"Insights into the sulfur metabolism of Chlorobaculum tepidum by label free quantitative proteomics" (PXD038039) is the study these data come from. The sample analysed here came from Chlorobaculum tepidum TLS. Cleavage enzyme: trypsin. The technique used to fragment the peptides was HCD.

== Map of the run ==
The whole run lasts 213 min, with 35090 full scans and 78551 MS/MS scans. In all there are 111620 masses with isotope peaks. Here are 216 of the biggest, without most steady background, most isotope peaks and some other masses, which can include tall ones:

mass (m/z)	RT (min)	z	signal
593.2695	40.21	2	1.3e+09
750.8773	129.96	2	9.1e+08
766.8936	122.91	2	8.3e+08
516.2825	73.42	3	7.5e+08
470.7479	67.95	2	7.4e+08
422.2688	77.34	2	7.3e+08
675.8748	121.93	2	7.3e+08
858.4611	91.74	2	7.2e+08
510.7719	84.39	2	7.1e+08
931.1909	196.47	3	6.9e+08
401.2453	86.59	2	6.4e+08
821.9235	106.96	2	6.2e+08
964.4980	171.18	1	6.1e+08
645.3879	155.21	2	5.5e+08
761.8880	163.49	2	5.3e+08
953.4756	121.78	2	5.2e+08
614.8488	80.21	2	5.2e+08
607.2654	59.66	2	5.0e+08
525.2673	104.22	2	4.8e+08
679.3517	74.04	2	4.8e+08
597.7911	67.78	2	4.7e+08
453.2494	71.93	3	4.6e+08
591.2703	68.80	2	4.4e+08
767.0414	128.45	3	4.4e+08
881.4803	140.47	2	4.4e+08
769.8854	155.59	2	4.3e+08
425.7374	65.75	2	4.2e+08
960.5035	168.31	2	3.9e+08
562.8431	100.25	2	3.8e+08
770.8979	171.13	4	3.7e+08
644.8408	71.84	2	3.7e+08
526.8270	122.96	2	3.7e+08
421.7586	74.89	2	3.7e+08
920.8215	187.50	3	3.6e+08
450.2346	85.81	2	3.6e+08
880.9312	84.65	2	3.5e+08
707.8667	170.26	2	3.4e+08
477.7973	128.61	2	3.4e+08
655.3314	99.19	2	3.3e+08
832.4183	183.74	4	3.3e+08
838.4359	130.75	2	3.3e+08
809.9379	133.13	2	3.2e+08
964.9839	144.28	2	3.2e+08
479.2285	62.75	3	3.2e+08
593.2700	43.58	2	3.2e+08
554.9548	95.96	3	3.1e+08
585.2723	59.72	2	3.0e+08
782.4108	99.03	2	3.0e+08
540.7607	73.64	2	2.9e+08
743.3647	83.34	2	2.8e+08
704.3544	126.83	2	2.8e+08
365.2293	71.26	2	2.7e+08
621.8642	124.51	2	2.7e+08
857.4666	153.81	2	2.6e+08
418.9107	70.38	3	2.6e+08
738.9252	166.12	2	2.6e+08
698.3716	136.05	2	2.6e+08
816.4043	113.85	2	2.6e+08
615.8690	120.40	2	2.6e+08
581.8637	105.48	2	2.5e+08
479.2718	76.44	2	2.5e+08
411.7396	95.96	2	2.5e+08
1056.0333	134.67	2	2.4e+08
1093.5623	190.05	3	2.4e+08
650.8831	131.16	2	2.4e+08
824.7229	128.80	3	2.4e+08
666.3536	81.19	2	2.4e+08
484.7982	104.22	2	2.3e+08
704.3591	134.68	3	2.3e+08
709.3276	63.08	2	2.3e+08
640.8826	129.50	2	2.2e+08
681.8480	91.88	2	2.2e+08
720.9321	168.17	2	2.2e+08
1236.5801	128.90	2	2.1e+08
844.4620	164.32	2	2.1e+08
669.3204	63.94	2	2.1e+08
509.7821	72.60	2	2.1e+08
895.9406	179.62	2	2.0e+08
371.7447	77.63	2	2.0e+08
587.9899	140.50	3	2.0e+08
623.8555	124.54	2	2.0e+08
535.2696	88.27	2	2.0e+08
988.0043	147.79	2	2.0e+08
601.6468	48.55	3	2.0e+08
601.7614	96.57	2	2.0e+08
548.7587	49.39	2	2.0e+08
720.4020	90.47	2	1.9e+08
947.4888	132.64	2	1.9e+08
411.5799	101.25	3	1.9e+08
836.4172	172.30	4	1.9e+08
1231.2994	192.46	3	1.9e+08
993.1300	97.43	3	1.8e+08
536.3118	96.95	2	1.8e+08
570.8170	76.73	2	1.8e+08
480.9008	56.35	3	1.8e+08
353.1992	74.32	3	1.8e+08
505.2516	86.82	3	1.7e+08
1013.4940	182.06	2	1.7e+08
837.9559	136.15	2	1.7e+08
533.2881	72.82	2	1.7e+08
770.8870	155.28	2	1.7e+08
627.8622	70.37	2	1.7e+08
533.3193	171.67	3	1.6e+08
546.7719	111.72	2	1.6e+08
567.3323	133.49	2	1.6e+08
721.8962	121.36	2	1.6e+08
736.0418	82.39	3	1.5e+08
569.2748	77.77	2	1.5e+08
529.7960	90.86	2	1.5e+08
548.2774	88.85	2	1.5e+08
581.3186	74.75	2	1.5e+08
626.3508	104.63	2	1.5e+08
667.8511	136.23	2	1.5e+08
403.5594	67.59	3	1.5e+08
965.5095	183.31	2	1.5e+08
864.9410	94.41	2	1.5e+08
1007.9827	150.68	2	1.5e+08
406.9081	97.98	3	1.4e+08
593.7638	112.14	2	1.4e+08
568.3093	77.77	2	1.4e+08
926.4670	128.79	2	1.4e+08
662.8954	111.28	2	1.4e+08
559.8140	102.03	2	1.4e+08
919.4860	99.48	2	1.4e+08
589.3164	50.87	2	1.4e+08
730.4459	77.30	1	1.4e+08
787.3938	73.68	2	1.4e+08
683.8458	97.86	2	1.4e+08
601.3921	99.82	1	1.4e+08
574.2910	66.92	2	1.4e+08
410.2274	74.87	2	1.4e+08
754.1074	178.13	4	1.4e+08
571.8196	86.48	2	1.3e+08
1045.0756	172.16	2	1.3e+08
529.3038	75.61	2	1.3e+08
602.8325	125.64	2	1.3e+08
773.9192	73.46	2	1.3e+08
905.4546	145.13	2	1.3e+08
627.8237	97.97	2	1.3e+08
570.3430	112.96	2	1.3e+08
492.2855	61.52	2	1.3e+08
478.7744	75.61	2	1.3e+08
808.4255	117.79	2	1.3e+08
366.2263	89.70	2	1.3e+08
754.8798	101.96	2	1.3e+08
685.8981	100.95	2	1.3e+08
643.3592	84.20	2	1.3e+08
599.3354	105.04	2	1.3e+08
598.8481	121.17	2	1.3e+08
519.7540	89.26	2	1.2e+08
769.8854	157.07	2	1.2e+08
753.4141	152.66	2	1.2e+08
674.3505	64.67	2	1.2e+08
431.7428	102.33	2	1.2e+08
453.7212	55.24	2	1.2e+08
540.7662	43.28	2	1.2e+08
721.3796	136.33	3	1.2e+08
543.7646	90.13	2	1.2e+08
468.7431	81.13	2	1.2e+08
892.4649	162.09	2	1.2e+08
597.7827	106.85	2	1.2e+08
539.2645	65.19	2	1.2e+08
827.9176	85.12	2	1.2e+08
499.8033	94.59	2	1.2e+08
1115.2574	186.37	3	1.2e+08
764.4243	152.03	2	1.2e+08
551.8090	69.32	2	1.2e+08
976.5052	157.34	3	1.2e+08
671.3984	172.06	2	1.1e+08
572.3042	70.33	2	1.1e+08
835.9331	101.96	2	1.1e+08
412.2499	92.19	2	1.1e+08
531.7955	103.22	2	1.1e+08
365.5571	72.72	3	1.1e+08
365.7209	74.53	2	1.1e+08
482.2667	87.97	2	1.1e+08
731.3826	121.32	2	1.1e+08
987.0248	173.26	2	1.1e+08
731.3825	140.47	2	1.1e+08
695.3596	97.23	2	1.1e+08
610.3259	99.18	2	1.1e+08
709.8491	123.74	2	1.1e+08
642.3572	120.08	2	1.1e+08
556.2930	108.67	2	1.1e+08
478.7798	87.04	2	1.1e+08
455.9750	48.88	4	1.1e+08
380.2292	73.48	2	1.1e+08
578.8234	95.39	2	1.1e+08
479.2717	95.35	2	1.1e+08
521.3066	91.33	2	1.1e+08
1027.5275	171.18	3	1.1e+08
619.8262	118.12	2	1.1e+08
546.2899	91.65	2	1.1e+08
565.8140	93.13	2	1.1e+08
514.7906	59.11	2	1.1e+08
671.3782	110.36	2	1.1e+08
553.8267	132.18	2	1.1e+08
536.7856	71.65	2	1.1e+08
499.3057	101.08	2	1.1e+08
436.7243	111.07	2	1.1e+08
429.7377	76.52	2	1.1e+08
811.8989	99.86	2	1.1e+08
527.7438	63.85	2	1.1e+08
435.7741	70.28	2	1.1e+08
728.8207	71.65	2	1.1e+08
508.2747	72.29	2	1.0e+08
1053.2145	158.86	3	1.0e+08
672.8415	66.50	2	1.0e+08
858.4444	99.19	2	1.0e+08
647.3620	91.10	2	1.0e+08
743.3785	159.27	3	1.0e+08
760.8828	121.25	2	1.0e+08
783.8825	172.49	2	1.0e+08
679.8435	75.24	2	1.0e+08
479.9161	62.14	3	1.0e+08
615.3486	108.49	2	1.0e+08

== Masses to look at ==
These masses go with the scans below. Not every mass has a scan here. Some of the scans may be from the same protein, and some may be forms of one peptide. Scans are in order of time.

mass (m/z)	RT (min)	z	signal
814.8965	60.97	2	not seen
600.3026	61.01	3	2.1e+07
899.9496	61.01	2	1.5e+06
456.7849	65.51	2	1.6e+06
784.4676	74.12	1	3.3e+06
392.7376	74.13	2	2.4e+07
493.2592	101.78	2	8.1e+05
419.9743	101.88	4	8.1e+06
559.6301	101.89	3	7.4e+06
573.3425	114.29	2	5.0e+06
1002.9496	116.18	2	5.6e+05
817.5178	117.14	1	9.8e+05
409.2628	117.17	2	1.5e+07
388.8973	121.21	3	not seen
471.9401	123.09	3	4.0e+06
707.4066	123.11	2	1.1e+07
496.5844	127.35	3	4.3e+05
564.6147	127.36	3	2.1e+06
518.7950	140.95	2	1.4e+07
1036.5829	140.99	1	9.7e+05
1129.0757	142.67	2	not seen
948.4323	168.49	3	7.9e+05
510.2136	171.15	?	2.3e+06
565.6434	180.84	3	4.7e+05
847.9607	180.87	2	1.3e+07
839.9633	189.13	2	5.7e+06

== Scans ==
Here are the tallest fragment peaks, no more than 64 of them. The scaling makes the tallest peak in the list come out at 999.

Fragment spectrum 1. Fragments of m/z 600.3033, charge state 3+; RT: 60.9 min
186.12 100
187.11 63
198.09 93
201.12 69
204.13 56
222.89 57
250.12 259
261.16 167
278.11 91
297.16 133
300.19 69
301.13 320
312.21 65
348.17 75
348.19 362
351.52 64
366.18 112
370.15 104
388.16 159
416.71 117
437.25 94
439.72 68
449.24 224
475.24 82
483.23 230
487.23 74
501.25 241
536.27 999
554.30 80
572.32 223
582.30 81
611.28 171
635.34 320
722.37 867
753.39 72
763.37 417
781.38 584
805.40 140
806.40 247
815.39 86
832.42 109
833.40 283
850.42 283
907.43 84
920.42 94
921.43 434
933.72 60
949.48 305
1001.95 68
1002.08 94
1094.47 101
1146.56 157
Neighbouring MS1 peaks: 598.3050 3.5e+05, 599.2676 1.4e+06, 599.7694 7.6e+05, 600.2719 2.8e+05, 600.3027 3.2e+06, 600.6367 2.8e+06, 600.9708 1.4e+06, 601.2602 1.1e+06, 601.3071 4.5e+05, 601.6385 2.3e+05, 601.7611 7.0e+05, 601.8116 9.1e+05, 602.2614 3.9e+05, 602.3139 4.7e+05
Ion assignments: {"y2": 204.13, "y3": 261.16, "y4": 348.19, "y5": 449.24, "y6": 536.27, "y7": 635.34, "y8": 722.37, "y9": 850.42, "b8": 781.38, "b9++": 439.72, "b10": 949.48, "b10++": 475.24, "y2-H2O": 186.12, "y2-NH3": 187.11, "y9-H2O": 832.42, "y9-NH3": 833.40, "y9-H2O++": 416.71, "y11-NH3++": 501.25, "b8-H2O": 763.37, "b12-H2O": 1146.56, "a8": 753.39, "int. PAQ": 297.16, "int. EVH-H2O": 348.17, "int. EVH": 366.18}
Best hit: GIEVHTGSPAQSVSTSGGK (confident)
Source protein: Protoporphyrinogen oxidase, putative (CT1898, Q8KB91)

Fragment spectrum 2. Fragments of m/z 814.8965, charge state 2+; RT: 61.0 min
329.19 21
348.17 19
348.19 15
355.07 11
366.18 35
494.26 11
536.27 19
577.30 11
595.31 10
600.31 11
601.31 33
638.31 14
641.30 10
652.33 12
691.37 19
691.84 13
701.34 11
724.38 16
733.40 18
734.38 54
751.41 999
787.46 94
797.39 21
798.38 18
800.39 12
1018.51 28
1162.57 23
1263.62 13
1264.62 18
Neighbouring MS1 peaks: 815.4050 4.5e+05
Ion assignments: {"y4": 348.19, "y6": 536.27, "y11": 1018.51, "y13": 1162.57, "y14": 1263.62, "b3": 366.18, "y15-H2O++": 691.84, "b3-H2O": 348.17, "y14 iso1": 1264.62}
Best hit: EVHTGSPAQSVSTSGGK (probable)
Source protein: Protoporphyrinogen oxidase, putative (CT1898, Q8KB91)

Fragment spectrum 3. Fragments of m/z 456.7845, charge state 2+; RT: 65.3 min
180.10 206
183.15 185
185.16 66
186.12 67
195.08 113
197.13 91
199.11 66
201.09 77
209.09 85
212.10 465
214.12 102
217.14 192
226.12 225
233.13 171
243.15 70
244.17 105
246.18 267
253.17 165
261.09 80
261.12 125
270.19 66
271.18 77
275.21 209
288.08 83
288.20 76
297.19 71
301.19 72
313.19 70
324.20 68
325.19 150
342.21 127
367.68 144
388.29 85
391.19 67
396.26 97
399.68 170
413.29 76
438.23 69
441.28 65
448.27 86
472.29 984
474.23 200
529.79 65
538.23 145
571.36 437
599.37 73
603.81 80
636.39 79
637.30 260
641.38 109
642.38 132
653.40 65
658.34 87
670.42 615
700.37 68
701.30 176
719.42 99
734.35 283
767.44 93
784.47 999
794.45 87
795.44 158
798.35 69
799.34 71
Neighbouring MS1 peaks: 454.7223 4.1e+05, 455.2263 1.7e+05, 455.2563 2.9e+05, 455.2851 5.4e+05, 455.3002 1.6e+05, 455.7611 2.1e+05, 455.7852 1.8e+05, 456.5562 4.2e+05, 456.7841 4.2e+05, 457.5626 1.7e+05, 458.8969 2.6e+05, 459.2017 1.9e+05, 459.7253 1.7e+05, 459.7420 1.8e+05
Ion assignments: {"y2": 288.20, "y4": 472.29, "y5": 571.36, "y6": 670.42, "y7": 784.47, "b2": 243.15, "b3": 342.21, "b4": 441.28, "b6++": 313.19, "y2-H2O": 270.19, "y2-NH3": 271.18, "y6-NH3": 653.40, "y7-NH3": 767.44, "b2-NH3": 226.12, "b3-H2O": 324.20, "b3-NH3": 325.19, "a4": 413.29, "p-NH3++": 448.27, "int. NV-CO": 186.12, "int. VP": 197.13, "int. NV": 214.12}
Best hit: KNVVPSLR (confident)
Source protein: Protoporphyrinogen oxidase, putative (CT1898, Q8KB91)

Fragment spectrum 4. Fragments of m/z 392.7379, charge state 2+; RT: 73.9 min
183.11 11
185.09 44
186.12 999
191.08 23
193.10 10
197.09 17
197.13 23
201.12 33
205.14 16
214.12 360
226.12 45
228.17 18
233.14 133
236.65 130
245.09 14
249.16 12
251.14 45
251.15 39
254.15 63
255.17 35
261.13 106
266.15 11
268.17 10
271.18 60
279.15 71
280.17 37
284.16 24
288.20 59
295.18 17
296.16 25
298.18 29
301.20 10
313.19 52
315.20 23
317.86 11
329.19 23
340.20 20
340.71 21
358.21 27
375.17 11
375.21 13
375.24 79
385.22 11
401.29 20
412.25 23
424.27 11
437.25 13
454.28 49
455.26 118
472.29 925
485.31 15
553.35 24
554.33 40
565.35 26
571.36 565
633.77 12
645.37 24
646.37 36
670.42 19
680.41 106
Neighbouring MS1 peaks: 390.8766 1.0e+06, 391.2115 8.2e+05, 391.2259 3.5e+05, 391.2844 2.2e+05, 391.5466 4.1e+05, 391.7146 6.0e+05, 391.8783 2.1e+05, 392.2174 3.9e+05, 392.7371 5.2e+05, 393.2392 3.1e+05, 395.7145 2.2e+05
Relative to scan 3, this peptide measures about 128.09 Da lighter. Recurring here: that scan's y2, y4, y5 and y6. Shifted by that mass: scan 3's b3 to 214.12 (b2 here), b4 to 313.19 (b3 here).
Ion assignments: {"y2": 288.20, "y3": 375.24, "y4": 472.29, "y4++": 236.65, "y5": 571.36, "y6": 670.42, "b2": 214.12, "b3": 313.19, "y2-NH3": 271.18, "y3-NH3": 358.21, "y4-H2O": 454.28, "y4-NH3": 455.26, "y5-H2O": 553.35, "y5-NH3": 554.33, "b2-NH3": 197.09, "b3-H2O": 295.18, "b3-NH3": 296.16, "a2": 186.12, "int. SL-H2O": 183.11, "int. PS": 185.09, "int. VP": 197.13, "int. SL": 201.12, "int. VPS-H2O": 266.15, "int. PSL-H2O": 280.17, "int. VPS": 284.16, "int. PSL": 298.18}
Best hit: NVVPSLR (confident)
Source protein: Protoporphyrinogen oxidase, putative (CT1898, Q8KB91)

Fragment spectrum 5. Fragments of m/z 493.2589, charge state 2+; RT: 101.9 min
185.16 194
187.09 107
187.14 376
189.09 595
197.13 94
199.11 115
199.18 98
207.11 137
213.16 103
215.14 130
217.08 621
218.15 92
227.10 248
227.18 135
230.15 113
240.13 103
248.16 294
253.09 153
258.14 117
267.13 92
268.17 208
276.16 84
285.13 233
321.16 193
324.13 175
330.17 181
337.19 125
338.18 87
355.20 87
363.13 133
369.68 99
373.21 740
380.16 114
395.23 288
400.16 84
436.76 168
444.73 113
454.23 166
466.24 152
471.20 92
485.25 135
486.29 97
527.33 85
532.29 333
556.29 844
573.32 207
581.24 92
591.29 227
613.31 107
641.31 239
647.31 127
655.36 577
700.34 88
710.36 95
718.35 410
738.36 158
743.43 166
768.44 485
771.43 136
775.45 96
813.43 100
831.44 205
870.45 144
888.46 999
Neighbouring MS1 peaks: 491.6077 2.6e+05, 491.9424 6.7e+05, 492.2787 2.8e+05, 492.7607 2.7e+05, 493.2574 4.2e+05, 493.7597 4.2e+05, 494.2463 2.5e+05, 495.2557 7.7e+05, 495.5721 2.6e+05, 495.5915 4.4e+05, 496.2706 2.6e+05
Ion assignments: {"y2": 248.16, "y3": 395.23, "y4": 532.29, "y5": 647.31, "y6": 718.35, "y7": 831.44, "y8": 888.46, "y8++": 444.73, "b3": 268.17, "b5": 454.23, "b6": 591.29, "b7": 738.36, "b7++": 369.68, "y2-H2O": 230.15, "y6-H2O": 700.34, "y7-H2O": 813.43, "y8-H2O": 870.45, "a7": 710.36, "int. ADH": 324.13, "int. DHF": 400.16, "int. ADHF": 471.20}
Best hit: PGLADHFTK (confident)
Source protein: Protoporphyrinogen oxidase, putative (CT1898, Q8KB91)

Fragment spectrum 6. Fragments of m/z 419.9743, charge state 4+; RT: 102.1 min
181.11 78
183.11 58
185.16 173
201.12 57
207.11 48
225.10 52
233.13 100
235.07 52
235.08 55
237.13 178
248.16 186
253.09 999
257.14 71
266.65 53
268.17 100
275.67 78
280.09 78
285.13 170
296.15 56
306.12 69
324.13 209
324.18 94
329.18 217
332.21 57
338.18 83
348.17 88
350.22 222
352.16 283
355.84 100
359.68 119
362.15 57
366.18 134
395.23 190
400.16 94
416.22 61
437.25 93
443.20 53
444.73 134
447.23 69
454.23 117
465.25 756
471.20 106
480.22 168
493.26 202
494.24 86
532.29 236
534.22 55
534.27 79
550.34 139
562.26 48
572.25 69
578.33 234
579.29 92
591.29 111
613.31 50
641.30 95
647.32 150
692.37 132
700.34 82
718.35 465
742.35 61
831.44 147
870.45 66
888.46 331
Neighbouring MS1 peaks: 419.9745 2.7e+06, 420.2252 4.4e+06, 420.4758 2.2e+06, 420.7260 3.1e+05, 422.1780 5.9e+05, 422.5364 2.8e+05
Compared with scan 5, this peptide measures about 691.36 Da heavier. The peaks in common include that scan's y2, y3, y4, y5, y6, y7, y8 and y8++.
Ion assignments: {"y2": 248.16, "y3": 395.23, "y4": 532.29, "y4++": 266.65, "y5": 647.32, "y6": 718.35, "y6++": 359.68, "y7": 831.44, "y7++": 416.22, "y8": 888.46, "y8++": 444.73, "y9++": 493.26, "y9+++": 329.18, "b3": 350.22, "b4": 465.25, "b4++": 233.13, "b5": 578.33, "b6": 692.37, "y6-H2O": 700.34, "y8-H2O": 870.45, "b3-H2O": 332.21, "b4-H2O": 447.23, "a2": 185.16, "a4": 437.25, "a5": 550.34, "int. HD-CO": 225.10, "int. VH": 237.13, "int. HD": 253.09, "int. HF-CO": 257.14, "int. PGL": 268.17, "int. HF": 285.13, "int. ADH": 324.13, "int. VHD": 352.16, "int. HDI": 366.18, "int. DHF": 400.16, "int. PGLAD": 454.23, "int. ADHF": 471.20, "int. HDIN": 480.22, "int. PGLADH": 591.29}
Best hit: LVHDINPGLADHFTK (confident)
Source protein: Protoporphyrinogen oxidase, putative (CT1898, Q8KB91)

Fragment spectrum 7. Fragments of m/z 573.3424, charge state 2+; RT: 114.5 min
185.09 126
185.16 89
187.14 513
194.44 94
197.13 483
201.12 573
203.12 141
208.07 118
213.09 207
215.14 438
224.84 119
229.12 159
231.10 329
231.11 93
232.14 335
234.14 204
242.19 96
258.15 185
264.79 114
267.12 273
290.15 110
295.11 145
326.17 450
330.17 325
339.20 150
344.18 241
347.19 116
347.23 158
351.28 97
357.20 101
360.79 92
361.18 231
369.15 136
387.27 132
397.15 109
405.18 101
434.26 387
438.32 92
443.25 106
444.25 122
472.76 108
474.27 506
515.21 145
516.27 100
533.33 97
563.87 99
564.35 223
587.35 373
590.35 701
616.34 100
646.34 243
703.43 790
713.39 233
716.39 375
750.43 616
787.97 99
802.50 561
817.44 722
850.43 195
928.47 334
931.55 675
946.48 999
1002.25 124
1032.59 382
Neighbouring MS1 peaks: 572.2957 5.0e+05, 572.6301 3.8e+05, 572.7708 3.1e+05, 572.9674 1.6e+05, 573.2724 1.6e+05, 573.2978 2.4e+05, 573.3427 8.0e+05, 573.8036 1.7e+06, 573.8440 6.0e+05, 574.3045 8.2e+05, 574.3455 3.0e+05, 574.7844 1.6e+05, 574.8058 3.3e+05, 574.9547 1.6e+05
Ion assignments: {"y2": 234.14, "y3": 347.23, "y4": 434.26, "y5": 533.33, "y6": 590.35, "y7": 703.43, "y8": 802.50, "y9": 931.55, "y10": 1032.59, "b2": 215.14, "b3": 344.18, "b4": 443.25, "b2-H2O": 197.13, "b3-H2O": 326.17, "a2": 187.14}
Best hit: ITEVLGVSLSK (confident)
Source protein: Protoporphyrinogen oxidase, putative (CT1898, Q8KB91)
Probable co-eluting peptide: SLETEILEGR, charge 2, m/z 573.80; its peaks: b2 201.12, y2 232.14, b3 330.17, y3 361.18, y4 474.27, y5 587.35, y6 716.39, y7 817.44, y8 946.48

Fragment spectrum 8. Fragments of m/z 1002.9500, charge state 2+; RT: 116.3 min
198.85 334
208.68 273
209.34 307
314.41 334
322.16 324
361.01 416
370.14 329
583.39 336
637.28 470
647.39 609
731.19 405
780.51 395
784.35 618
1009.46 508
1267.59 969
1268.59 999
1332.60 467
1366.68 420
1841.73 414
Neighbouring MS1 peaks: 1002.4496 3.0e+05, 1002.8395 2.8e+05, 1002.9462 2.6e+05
Ion assignments: {"y6": 637.28, "y7": 784.35, "y9": 1009.46, "b18-NH3": 1841.73}
Best hit: ENAVGGSFFSPQFSSNSDK (possible)
Source protein: Protoporphyrinogen oxidase, putative (CT1898, Q8KB91), if the peptide is right

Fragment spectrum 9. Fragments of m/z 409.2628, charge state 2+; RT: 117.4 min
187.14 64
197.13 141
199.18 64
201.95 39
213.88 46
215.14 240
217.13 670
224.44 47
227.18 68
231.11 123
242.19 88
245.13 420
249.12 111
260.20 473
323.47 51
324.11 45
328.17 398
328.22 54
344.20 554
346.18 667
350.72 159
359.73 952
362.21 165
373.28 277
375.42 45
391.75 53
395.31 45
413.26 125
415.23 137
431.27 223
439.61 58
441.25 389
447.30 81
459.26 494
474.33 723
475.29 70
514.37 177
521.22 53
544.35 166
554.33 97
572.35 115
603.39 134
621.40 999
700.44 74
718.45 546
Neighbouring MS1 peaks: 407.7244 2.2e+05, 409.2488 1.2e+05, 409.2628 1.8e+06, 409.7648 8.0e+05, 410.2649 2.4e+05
Ion assignments: {"y2": 260.20, "y3": 373.28, "y4": 474.33, "y5": 621.40, "y6": 718.45, "y6++": 359.73, "b2": 197.13, "b3": 344.20, "y2-H2O": 242.19, "y5-H2O": 603.39, "y6-H2O": 700.44, "y6-H2O++": 350.72, "int. TL-CO": 187.14, "int. LL-CO": 199.18, "int. TL": 215.14, "int. PF-CO": 217.13, "int. LL": 227.18, "int. FT-H2O": 231.11, "int. PF": 245.13, "int. FT": 249.12, "int. PFT-H2O": 328.17, "int. TLL": 328.22, "int. PFT": 346.18, "int. FTL": 362.21, "int. PFTL": 459.26, "int. FTLL": 475.29, "int. PFTLL": 572.35}
Best hit: VPFTLLK (confident)
Source protein: Protoporphyrinogen oxidase, putative (CT1898, Q8KB91)

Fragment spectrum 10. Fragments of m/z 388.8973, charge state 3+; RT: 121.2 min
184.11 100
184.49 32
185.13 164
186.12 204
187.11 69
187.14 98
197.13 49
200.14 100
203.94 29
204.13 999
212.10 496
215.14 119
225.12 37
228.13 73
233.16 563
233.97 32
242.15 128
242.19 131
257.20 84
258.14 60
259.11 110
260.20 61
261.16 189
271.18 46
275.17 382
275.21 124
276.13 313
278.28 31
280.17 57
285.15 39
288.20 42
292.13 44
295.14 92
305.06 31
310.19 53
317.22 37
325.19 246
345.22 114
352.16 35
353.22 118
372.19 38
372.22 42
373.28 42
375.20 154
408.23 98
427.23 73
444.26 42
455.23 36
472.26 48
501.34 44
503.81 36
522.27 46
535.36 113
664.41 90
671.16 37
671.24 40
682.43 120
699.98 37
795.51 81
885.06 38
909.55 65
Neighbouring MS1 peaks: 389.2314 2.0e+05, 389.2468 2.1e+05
Ion assignments: {"y2": 275.21, "y4": 535.36, "y5": 682.43, "y6": 795.51, "y7": 909.55, "y8++": 503.81, "y2-H2O": 257.20, "b4-H2O": 352.16, "a3": 228.13}
Best hit: SAPNLFFLKK (probable)
Source protein: Protoporphyrinogen oxidase, putative (CT1898, Q8KB91)

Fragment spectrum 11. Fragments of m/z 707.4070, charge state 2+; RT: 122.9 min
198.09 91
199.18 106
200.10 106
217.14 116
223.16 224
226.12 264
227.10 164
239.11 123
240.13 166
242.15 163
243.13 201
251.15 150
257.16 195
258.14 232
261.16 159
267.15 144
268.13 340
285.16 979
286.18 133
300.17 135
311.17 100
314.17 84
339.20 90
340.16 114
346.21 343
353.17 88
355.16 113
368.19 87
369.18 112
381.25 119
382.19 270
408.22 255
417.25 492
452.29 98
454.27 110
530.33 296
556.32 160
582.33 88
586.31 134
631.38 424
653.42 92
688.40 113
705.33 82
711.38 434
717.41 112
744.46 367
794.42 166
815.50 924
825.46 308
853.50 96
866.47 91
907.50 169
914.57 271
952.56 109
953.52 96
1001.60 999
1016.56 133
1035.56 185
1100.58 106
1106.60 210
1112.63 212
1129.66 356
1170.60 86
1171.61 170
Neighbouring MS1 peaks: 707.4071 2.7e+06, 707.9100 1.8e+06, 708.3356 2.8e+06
Ion assignments: {"y3": 346.21, "y4": 417.25, "y5": 530.33, "y6": 631.38, "y7": 744.46, "y8": 815.50, "y9": 914.57, "y10": 1001.60, "y11": 1129.66, "b3": 285.16, "y2-NH3": 258.14, "y11-NH3": 1112.63, "y11-H2O++": 556.32, "b3-H2O": 267.15, "b3-NH3": 268.13, "b9-H2O": 866.47, "a3": 257.16, "int. AQ": 200.10, "int. LQ": 242.15, "int. ALT": 286.18}
Best hit: NGLQSVALTIAAQK (confident)
Source protein: Protoporphyrinogen oxidase, putative (CT1898, Q8KB91)

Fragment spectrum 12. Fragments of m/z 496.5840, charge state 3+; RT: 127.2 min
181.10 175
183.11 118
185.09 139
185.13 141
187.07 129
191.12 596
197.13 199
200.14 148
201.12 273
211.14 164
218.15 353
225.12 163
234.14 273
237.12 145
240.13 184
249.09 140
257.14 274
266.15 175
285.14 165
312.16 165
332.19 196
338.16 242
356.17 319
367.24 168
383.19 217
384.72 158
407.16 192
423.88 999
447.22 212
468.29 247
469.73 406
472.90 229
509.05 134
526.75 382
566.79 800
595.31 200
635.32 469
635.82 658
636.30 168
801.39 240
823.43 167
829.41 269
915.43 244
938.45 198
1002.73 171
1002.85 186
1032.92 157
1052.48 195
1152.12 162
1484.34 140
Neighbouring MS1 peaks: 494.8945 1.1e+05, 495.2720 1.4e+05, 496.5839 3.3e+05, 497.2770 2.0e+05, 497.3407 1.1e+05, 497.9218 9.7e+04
Ion assignments: {"y2": 218.15, "y3": 332.19, "y4": 447.22, "y8": 829.41, "y10++": 566.79, "y11++": 635.32, "y11+++": 423.88, "y12+++": 472.90, "b3": 356.17, "y2-H2O": 200.14, "y2-NH3": 201.12, "b3-H2O": 338.16, "a2": 191.12, "int. PGLD": 383.19, "y11++ iso1": 635.82}
Best hit: AFHFRPGLDDNAK (confident)
Source protein: Protoporphyrinogen oxidase, putative (CT1898, Q8KB91)

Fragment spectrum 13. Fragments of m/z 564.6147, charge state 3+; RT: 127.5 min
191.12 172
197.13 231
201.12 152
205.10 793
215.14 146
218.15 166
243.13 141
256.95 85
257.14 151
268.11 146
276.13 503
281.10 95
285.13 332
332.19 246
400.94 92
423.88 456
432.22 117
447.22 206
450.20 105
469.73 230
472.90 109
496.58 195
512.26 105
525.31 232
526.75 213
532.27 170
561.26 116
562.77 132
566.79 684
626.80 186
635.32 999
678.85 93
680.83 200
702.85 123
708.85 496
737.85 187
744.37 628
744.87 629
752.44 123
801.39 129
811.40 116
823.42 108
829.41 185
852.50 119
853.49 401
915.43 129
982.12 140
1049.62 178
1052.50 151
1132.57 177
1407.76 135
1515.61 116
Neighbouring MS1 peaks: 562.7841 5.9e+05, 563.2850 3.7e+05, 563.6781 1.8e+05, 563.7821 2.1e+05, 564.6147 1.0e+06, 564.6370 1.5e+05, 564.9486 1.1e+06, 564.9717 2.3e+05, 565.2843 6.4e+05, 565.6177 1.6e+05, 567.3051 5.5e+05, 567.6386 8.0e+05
Compared with scan 12, the neutral mass is about 204.09 Da heavier. The two peak together, so the shorter may have broken off the longer in the ion source. The peaks in common include that scan's y2, y3, y4, y8, y10++, y11++ and y12+++.
Ion assignments: {"y2": 218.15, "y3": 332.19, "y4": 447.22, "y8": 829.41, "y10": 1132.57, "y10++": 566.79, "y11++": 635.32, "y12++": 708.85, "y12+++": 472.90, "y13++": 744.37, "y13+++": 496.58, "b2": 205.10, "b3": 276.13, "b7++": 432.22, "b12++": 680.83, "b13++": 737.85, "y2-NH3": 201.12, "y8-H2O": 811.40, "y11-NH3++": 626.80, "int. FH-CO": 257.14, "int. FH": 285.13, "y13++ iso1": 744.87}
Best hit: GFAFHFRPGLDDNAK (confident)
Source protein: Protoporphyrinogen oxidase, putative (CT1898, Q8KB91)

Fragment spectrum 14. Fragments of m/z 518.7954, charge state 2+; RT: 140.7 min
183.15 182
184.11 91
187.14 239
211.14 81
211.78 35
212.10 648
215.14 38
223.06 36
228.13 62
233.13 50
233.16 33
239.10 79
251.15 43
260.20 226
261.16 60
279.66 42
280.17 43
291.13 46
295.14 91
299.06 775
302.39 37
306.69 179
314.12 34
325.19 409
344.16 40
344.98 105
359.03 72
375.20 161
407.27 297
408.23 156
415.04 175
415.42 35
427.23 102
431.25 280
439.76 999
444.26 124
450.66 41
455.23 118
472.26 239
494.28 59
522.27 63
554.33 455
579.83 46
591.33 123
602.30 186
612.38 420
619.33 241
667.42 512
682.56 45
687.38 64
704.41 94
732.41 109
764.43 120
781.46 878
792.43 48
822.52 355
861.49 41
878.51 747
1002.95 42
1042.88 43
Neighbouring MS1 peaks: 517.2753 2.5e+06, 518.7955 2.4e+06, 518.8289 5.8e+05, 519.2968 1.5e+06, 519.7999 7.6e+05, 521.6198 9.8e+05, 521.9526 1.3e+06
Relative to scan 10, the neutral mass is about 128.09 Da lighter. Shifted by that mass, divided by the ion's charge: scan 10's y4 to 407.27 (y3 here), y5 to 554.33 (y4 here), y6 to 667.42 (y5 here), y7 to 781.46 (y6 here), y8++ to 439.76 (y7++ here).
Ion assignments: {"y2": 260.20, "y3": 407.27, "y4": 554.33, "y5": 667.42, "y6": 781.46, "y7": 878.51, "y7++": 439.76, "y6-NH3": 764.43, "y7-NH3": 861.49, "y7-NH3++": 431.25, "a3": 228.13, "int. PN-CO": 184.11, "int. PN": 212.10, "int. LF-CO": 233.16, "int. LF": 261.16, "int. FF": 295.14, "int. PNL": 325.19, "int. NLF": 375.20, "int. LFF": 408.23, "int. PNLF": 472.26, "int. NLFF": 522.27, "int. PNLFF": 619.33, "int. PNLFFL": 732.41}
Best hit: SAPNLFFLK (confident)
Source protein: Protoporphyrinogen oxidase, putative (CT1898, Q8KB91)

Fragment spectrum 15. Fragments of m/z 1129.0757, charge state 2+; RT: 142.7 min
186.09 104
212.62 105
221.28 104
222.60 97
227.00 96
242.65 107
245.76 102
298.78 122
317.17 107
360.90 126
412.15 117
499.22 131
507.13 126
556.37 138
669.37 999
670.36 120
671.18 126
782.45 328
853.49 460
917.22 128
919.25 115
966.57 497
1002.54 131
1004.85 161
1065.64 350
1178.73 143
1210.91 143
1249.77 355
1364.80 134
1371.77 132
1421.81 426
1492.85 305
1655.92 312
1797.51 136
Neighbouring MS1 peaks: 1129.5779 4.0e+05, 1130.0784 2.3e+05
Ion assignments: {"y7": 669.37, "y8": 782.45, "y9": 853.49, "y10": 966.57, "y11": 1065.64, "y12": 1178.73, "y13": 1249.77, "y14": 1364.80, "y15": 1421.81, "y16": 1492.85, "y17": 1655.92, "int. GQ": 186.09}
Best hit: TADGQEYAGDALVIALPSAPAAR (confident)
Source protein: Protoporphyrinogen oxidase, putative (CT1898, Q8KB91)

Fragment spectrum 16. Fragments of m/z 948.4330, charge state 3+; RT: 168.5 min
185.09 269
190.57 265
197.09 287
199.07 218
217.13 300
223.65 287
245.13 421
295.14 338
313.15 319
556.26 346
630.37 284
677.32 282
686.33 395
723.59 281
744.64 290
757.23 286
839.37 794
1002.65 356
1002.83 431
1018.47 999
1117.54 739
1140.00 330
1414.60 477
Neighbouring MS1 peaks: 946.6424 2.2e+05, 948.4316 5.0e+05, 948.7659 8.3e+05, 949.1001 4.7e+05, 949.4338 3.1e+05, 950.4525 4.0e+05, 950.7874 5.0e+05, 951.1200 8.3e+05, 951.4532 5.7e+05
Ion assignments: {"y4": 556.26, "y7": 839.37, "y12": 1414.60, "b6": 686.33, "b9": 1018.47, "b10": 1117.54, "b2-NH3": 199.07, "int. PS": 185.09, "int. FP-CO": 217.13, "int. FP": 245.13, "int. PSQ-H2O": 295.14, "int. PSQ": 313.15}
Best hit: NTVSHFFNAVPSQPTDDFPADMMFK (probable)
Source protein: Protoporphyrinogen oxidase, putative (CT1898, Q8KB91)

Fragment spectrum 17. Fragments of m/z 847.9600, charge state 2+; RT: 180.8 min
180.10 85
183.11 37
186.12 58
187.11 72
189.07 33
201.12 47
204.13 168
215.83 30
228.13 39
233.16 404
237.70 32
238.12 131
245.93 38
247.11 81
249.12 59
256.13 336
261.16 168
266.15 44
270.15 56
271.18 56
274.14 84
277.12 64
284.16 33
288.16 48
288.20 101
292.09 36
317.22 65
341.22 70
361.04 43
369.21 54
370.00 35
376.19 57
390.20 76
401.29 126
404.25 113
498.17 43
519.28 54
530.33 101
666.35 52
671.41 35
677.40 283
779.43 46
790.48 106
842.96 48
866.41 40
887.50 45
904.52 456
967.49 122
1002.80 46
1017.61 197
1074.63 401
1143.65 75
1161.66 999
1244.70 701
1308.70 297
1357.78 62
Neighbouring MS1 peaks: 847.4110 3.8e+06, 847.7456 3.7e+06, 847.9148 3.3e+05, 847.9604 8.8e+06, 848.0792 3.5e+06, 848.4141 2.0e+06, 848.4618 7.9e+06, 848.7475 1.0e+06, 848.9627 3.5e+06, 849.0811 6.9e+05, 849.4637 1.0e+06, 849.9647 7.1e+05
Ion assignments: {"y2": 288.20, "y3": 401.29, "y4": 530.33, "y5": 677.40, "y6": 790.48, "y7": 904.52, "y8": 1017.61, "y9": 1074.63, "y10": 1161.66, "y11": 1308.70, "b2": 187.11, "b3": 274.14, "y2-NH3": 271.18, "y7-NH3": 887.50, "y10-H2O": 1143.65, "y11-CH4SO": 1244.70, "y12-CH4SO": 1357.78, "b3-H2O": 256.13, "b4-H2O": 369.21, "int. SI-H2O": 183.11, "int. SI": 201.12, "int. LN": 228.13, "int. FE-CO": 249.12, "int. SSI-H2O": 270.15, "int. FE": 277.12, "int. SSI": 288.16, "int. M(ox)SG": 292.09, "int. LNI": 341.22}
Best hit: VSSIM(ox)SGLNIFELLR (confident)
Source protein: Protoporphyrinogen oxidase, putative (CT1898, Q8KB91)
Probable co-eluting peptide: IFEVM(ox)VEGHWETVGMLFDSLGK, charge 3, m/z 847.41; its peaks: y2 204.13, b2 261.16, y3 317.22, b3 390.20, y4 404.25, y5 519.28, y6 666.35, y7 779.43, y9 967.49

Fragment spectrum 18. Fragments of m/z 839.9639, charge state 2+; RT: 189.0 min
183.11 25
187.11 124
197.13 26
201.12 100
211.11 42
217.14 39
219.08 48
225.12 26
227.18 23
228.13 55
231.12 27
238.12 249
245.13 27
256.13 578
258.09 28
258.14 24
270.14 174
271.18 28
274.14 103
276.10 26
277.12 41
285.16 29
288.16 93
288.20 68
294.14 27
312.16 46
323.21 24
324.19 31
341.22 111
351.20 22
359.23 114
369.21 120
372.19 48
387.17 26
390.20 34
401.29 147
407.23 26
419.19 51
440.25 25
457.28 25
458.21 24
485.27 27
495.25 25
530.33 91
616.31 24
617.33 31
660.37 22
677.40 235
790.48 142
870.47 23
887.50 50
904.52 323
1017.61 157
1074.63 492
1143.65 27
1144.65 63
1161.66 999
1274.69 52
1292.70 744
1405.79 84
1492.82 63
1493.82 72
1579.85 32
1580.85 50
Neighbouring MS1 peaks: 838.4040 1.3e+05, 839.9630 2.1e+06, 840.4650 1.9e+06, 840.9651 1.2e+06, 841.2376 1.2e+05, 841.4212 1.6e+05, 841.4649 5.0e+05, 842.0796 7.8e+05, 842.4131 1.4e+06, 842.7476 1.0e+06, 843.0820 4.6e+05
Relative to scan 17, the neutral mass is about 15.99 Da lighter. Recurring here: that scan's y3, y4, y5, y6, y7, y8, y9 and y10. Shifted by that mass: that scan's y11 to 1292.70.
Ion assignments: {"y2": 288.20, "y3": 401.29, "y4": 530.33, "y5": 677.40, "y6": 790.48, "y7": 904.52, "y8": 1017.61, "y9": 1074.63, "y10": 1161.66, "y11": 1292.70, "y12": 1405.79, "y13": 1492.82, "y14": 1579.85, "b2": 187.11, "b3": 274.14, "y2-NH3": 271.18, "y5-NH3": 660.37, "y7-NH3": 887.50, "y10-H2O": 1143.65, "y11-H2O": 1274.69, "b3-H2O": 256.13, "b4-H2O": 369.21, "int. SI-H2O": 183.11, "int. SI": 201.12, "int. IM-CO": 217.14, "int. MS": 219.08, "int. LL": 227.18, "int. LN": 228.13, "int. IM": 245.13, "int. MSG-H2O": 258.09, "int. SGL": 258.14, "int. SSI-H2O": 270.14, "int. MSG": 276.10, "int. FE": 277.12, "int. GLN": 285.16, "int. SSI": 288.16, "int. LNI": 341.22, "int. SGLN": 372.19, "int. IFE": 390.20, "int. SSIM": 419.19, "y13 iso1": 1493.82, "y14 iso1": 1580.85}
Best hit: VSSIMSGLNIFELLR (confident)
Source protein: Protoporphyrinogen oxidase, putative (CT1898, Q8KB91)

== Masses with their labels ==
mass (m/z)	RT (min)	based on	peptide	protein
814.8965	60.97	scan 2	EVHTGSPAQSVSTSGGK	Protoporphyrinogen oxidase, putative (Q8KB91)
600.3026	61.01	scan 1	GIEVHTGSPAQSVSTSGGK	Protoporphyrinogen oxidase, putative (Q8KB91)
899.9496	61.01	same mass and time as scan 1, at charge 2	GIEVHTGSPAQSVSTSGGK	Protoporphyrinogen oxidase, putative (Q8KB91)
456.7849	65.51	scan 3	KNVVPSLR	Protoporphyrinogen oxidase, putative (Q8KB91)
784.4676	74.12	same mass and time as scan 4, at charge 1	NVVPSLR	Protoporphyrinogen oxidase, putative (Q8KB91)
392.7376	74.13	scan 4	NVVPSLR	Protoporphyrinogen oxidase, putative (Q8KB91)
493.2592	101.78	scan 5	PGLADHFTK	Protoporphyrinogen oxidase, putative (Q8KB91)
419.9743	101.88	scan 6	LVHDINPGLADHFTK	Protoporphyrinogen oxidase, putative (Q8KB91)
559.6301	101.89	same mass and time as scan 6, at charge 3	LVHDINPGLADHFTK	Protoporphyrinogen oxidase, putative (Q8KB91)
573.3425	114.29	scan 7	ITEVLGVSLSK	Protoporphyrinogen oxidase, putative (Q8KB91)
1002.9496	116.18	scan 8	ENAVGGSFFSPQFSSNSDK (uncertain)	Protoporphyrinogen oxidase, putative (Q8KB91), if the peptide is right
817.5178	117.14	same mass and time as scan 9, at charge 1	VPFTLLK	Protoporphyrinogen oxidase, putative (Q8KB91)
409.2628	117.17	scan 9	VPFTLLK	Protoporphyrinogen oxidase, putative (Q8KB91)
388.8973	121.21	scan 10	SAPNLFFLKK	Protoporphyrinogen oxidase, putative (Q8KB91)
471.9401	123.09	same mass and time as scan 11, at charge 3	NGLQSVALTIAAQK	Protoporphyrinogen oxidase, putative (Q8KB91)
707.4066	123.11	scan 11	NGLQSVALTIAAQK	Protoporphyrinogen oxidase, putative (Q8KB91)
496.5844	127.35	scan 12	AFHFRPGLDDNAK	Protoporphyrinogen oxidase, putative (Q8KB91)
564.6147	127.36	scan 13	GFAFHFRPGLDDNAK	Protoporphyrinogen oxidase, putative (Q8KB91)
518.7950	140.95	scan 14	SAPNLFFLK	Protoporphyrinogen oxidase, putative (Q8KB91)
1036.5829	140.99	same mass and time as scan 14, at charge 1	SAPNLFFLK	Protoporphyrinogen oxidase, putative (Q8KB91)
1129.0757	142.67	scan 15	TADGQEYAGDALVIALPSAPAAR	Protoporphyrinogen oxidase, putative (Q8KB91)
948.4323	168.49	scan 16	NTVSHFFNAVPSQPTDDFPADMMFK	Protoporphyrinogen oxidase, putative (Q8KB91)
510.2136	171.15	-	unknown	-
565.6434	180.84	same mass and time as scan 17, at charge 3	VSSIM(ox)SGLNIFELLR	Protoporphyrinogen oxidase, putative (Q8KB91)
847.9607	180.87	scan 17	VSSIM(ox)SGLNIFELLR	Protoporphyrinogen oxidase, putative (Q8KB91)
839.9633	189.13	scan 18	VSSIMSGLNIFELLR	Protoporphyrinogen oxidase, putative (Q8KB91)

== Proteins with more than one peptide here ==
- Scans 1, 2, 3, 4, 5, 6, 7, 9, 10, 11, 12, 13, 14, 15, 16, 17 and 18: 16 peptides of Protoporphyrinogen oxidase, putative (CT1898, Q8KB91). These scans cover residues 89-95, 99-123, 143-167, 183-215, 220-257, 306-320, 324-334 and 342-349 of its 399 residues. Scan 8 may belong here too.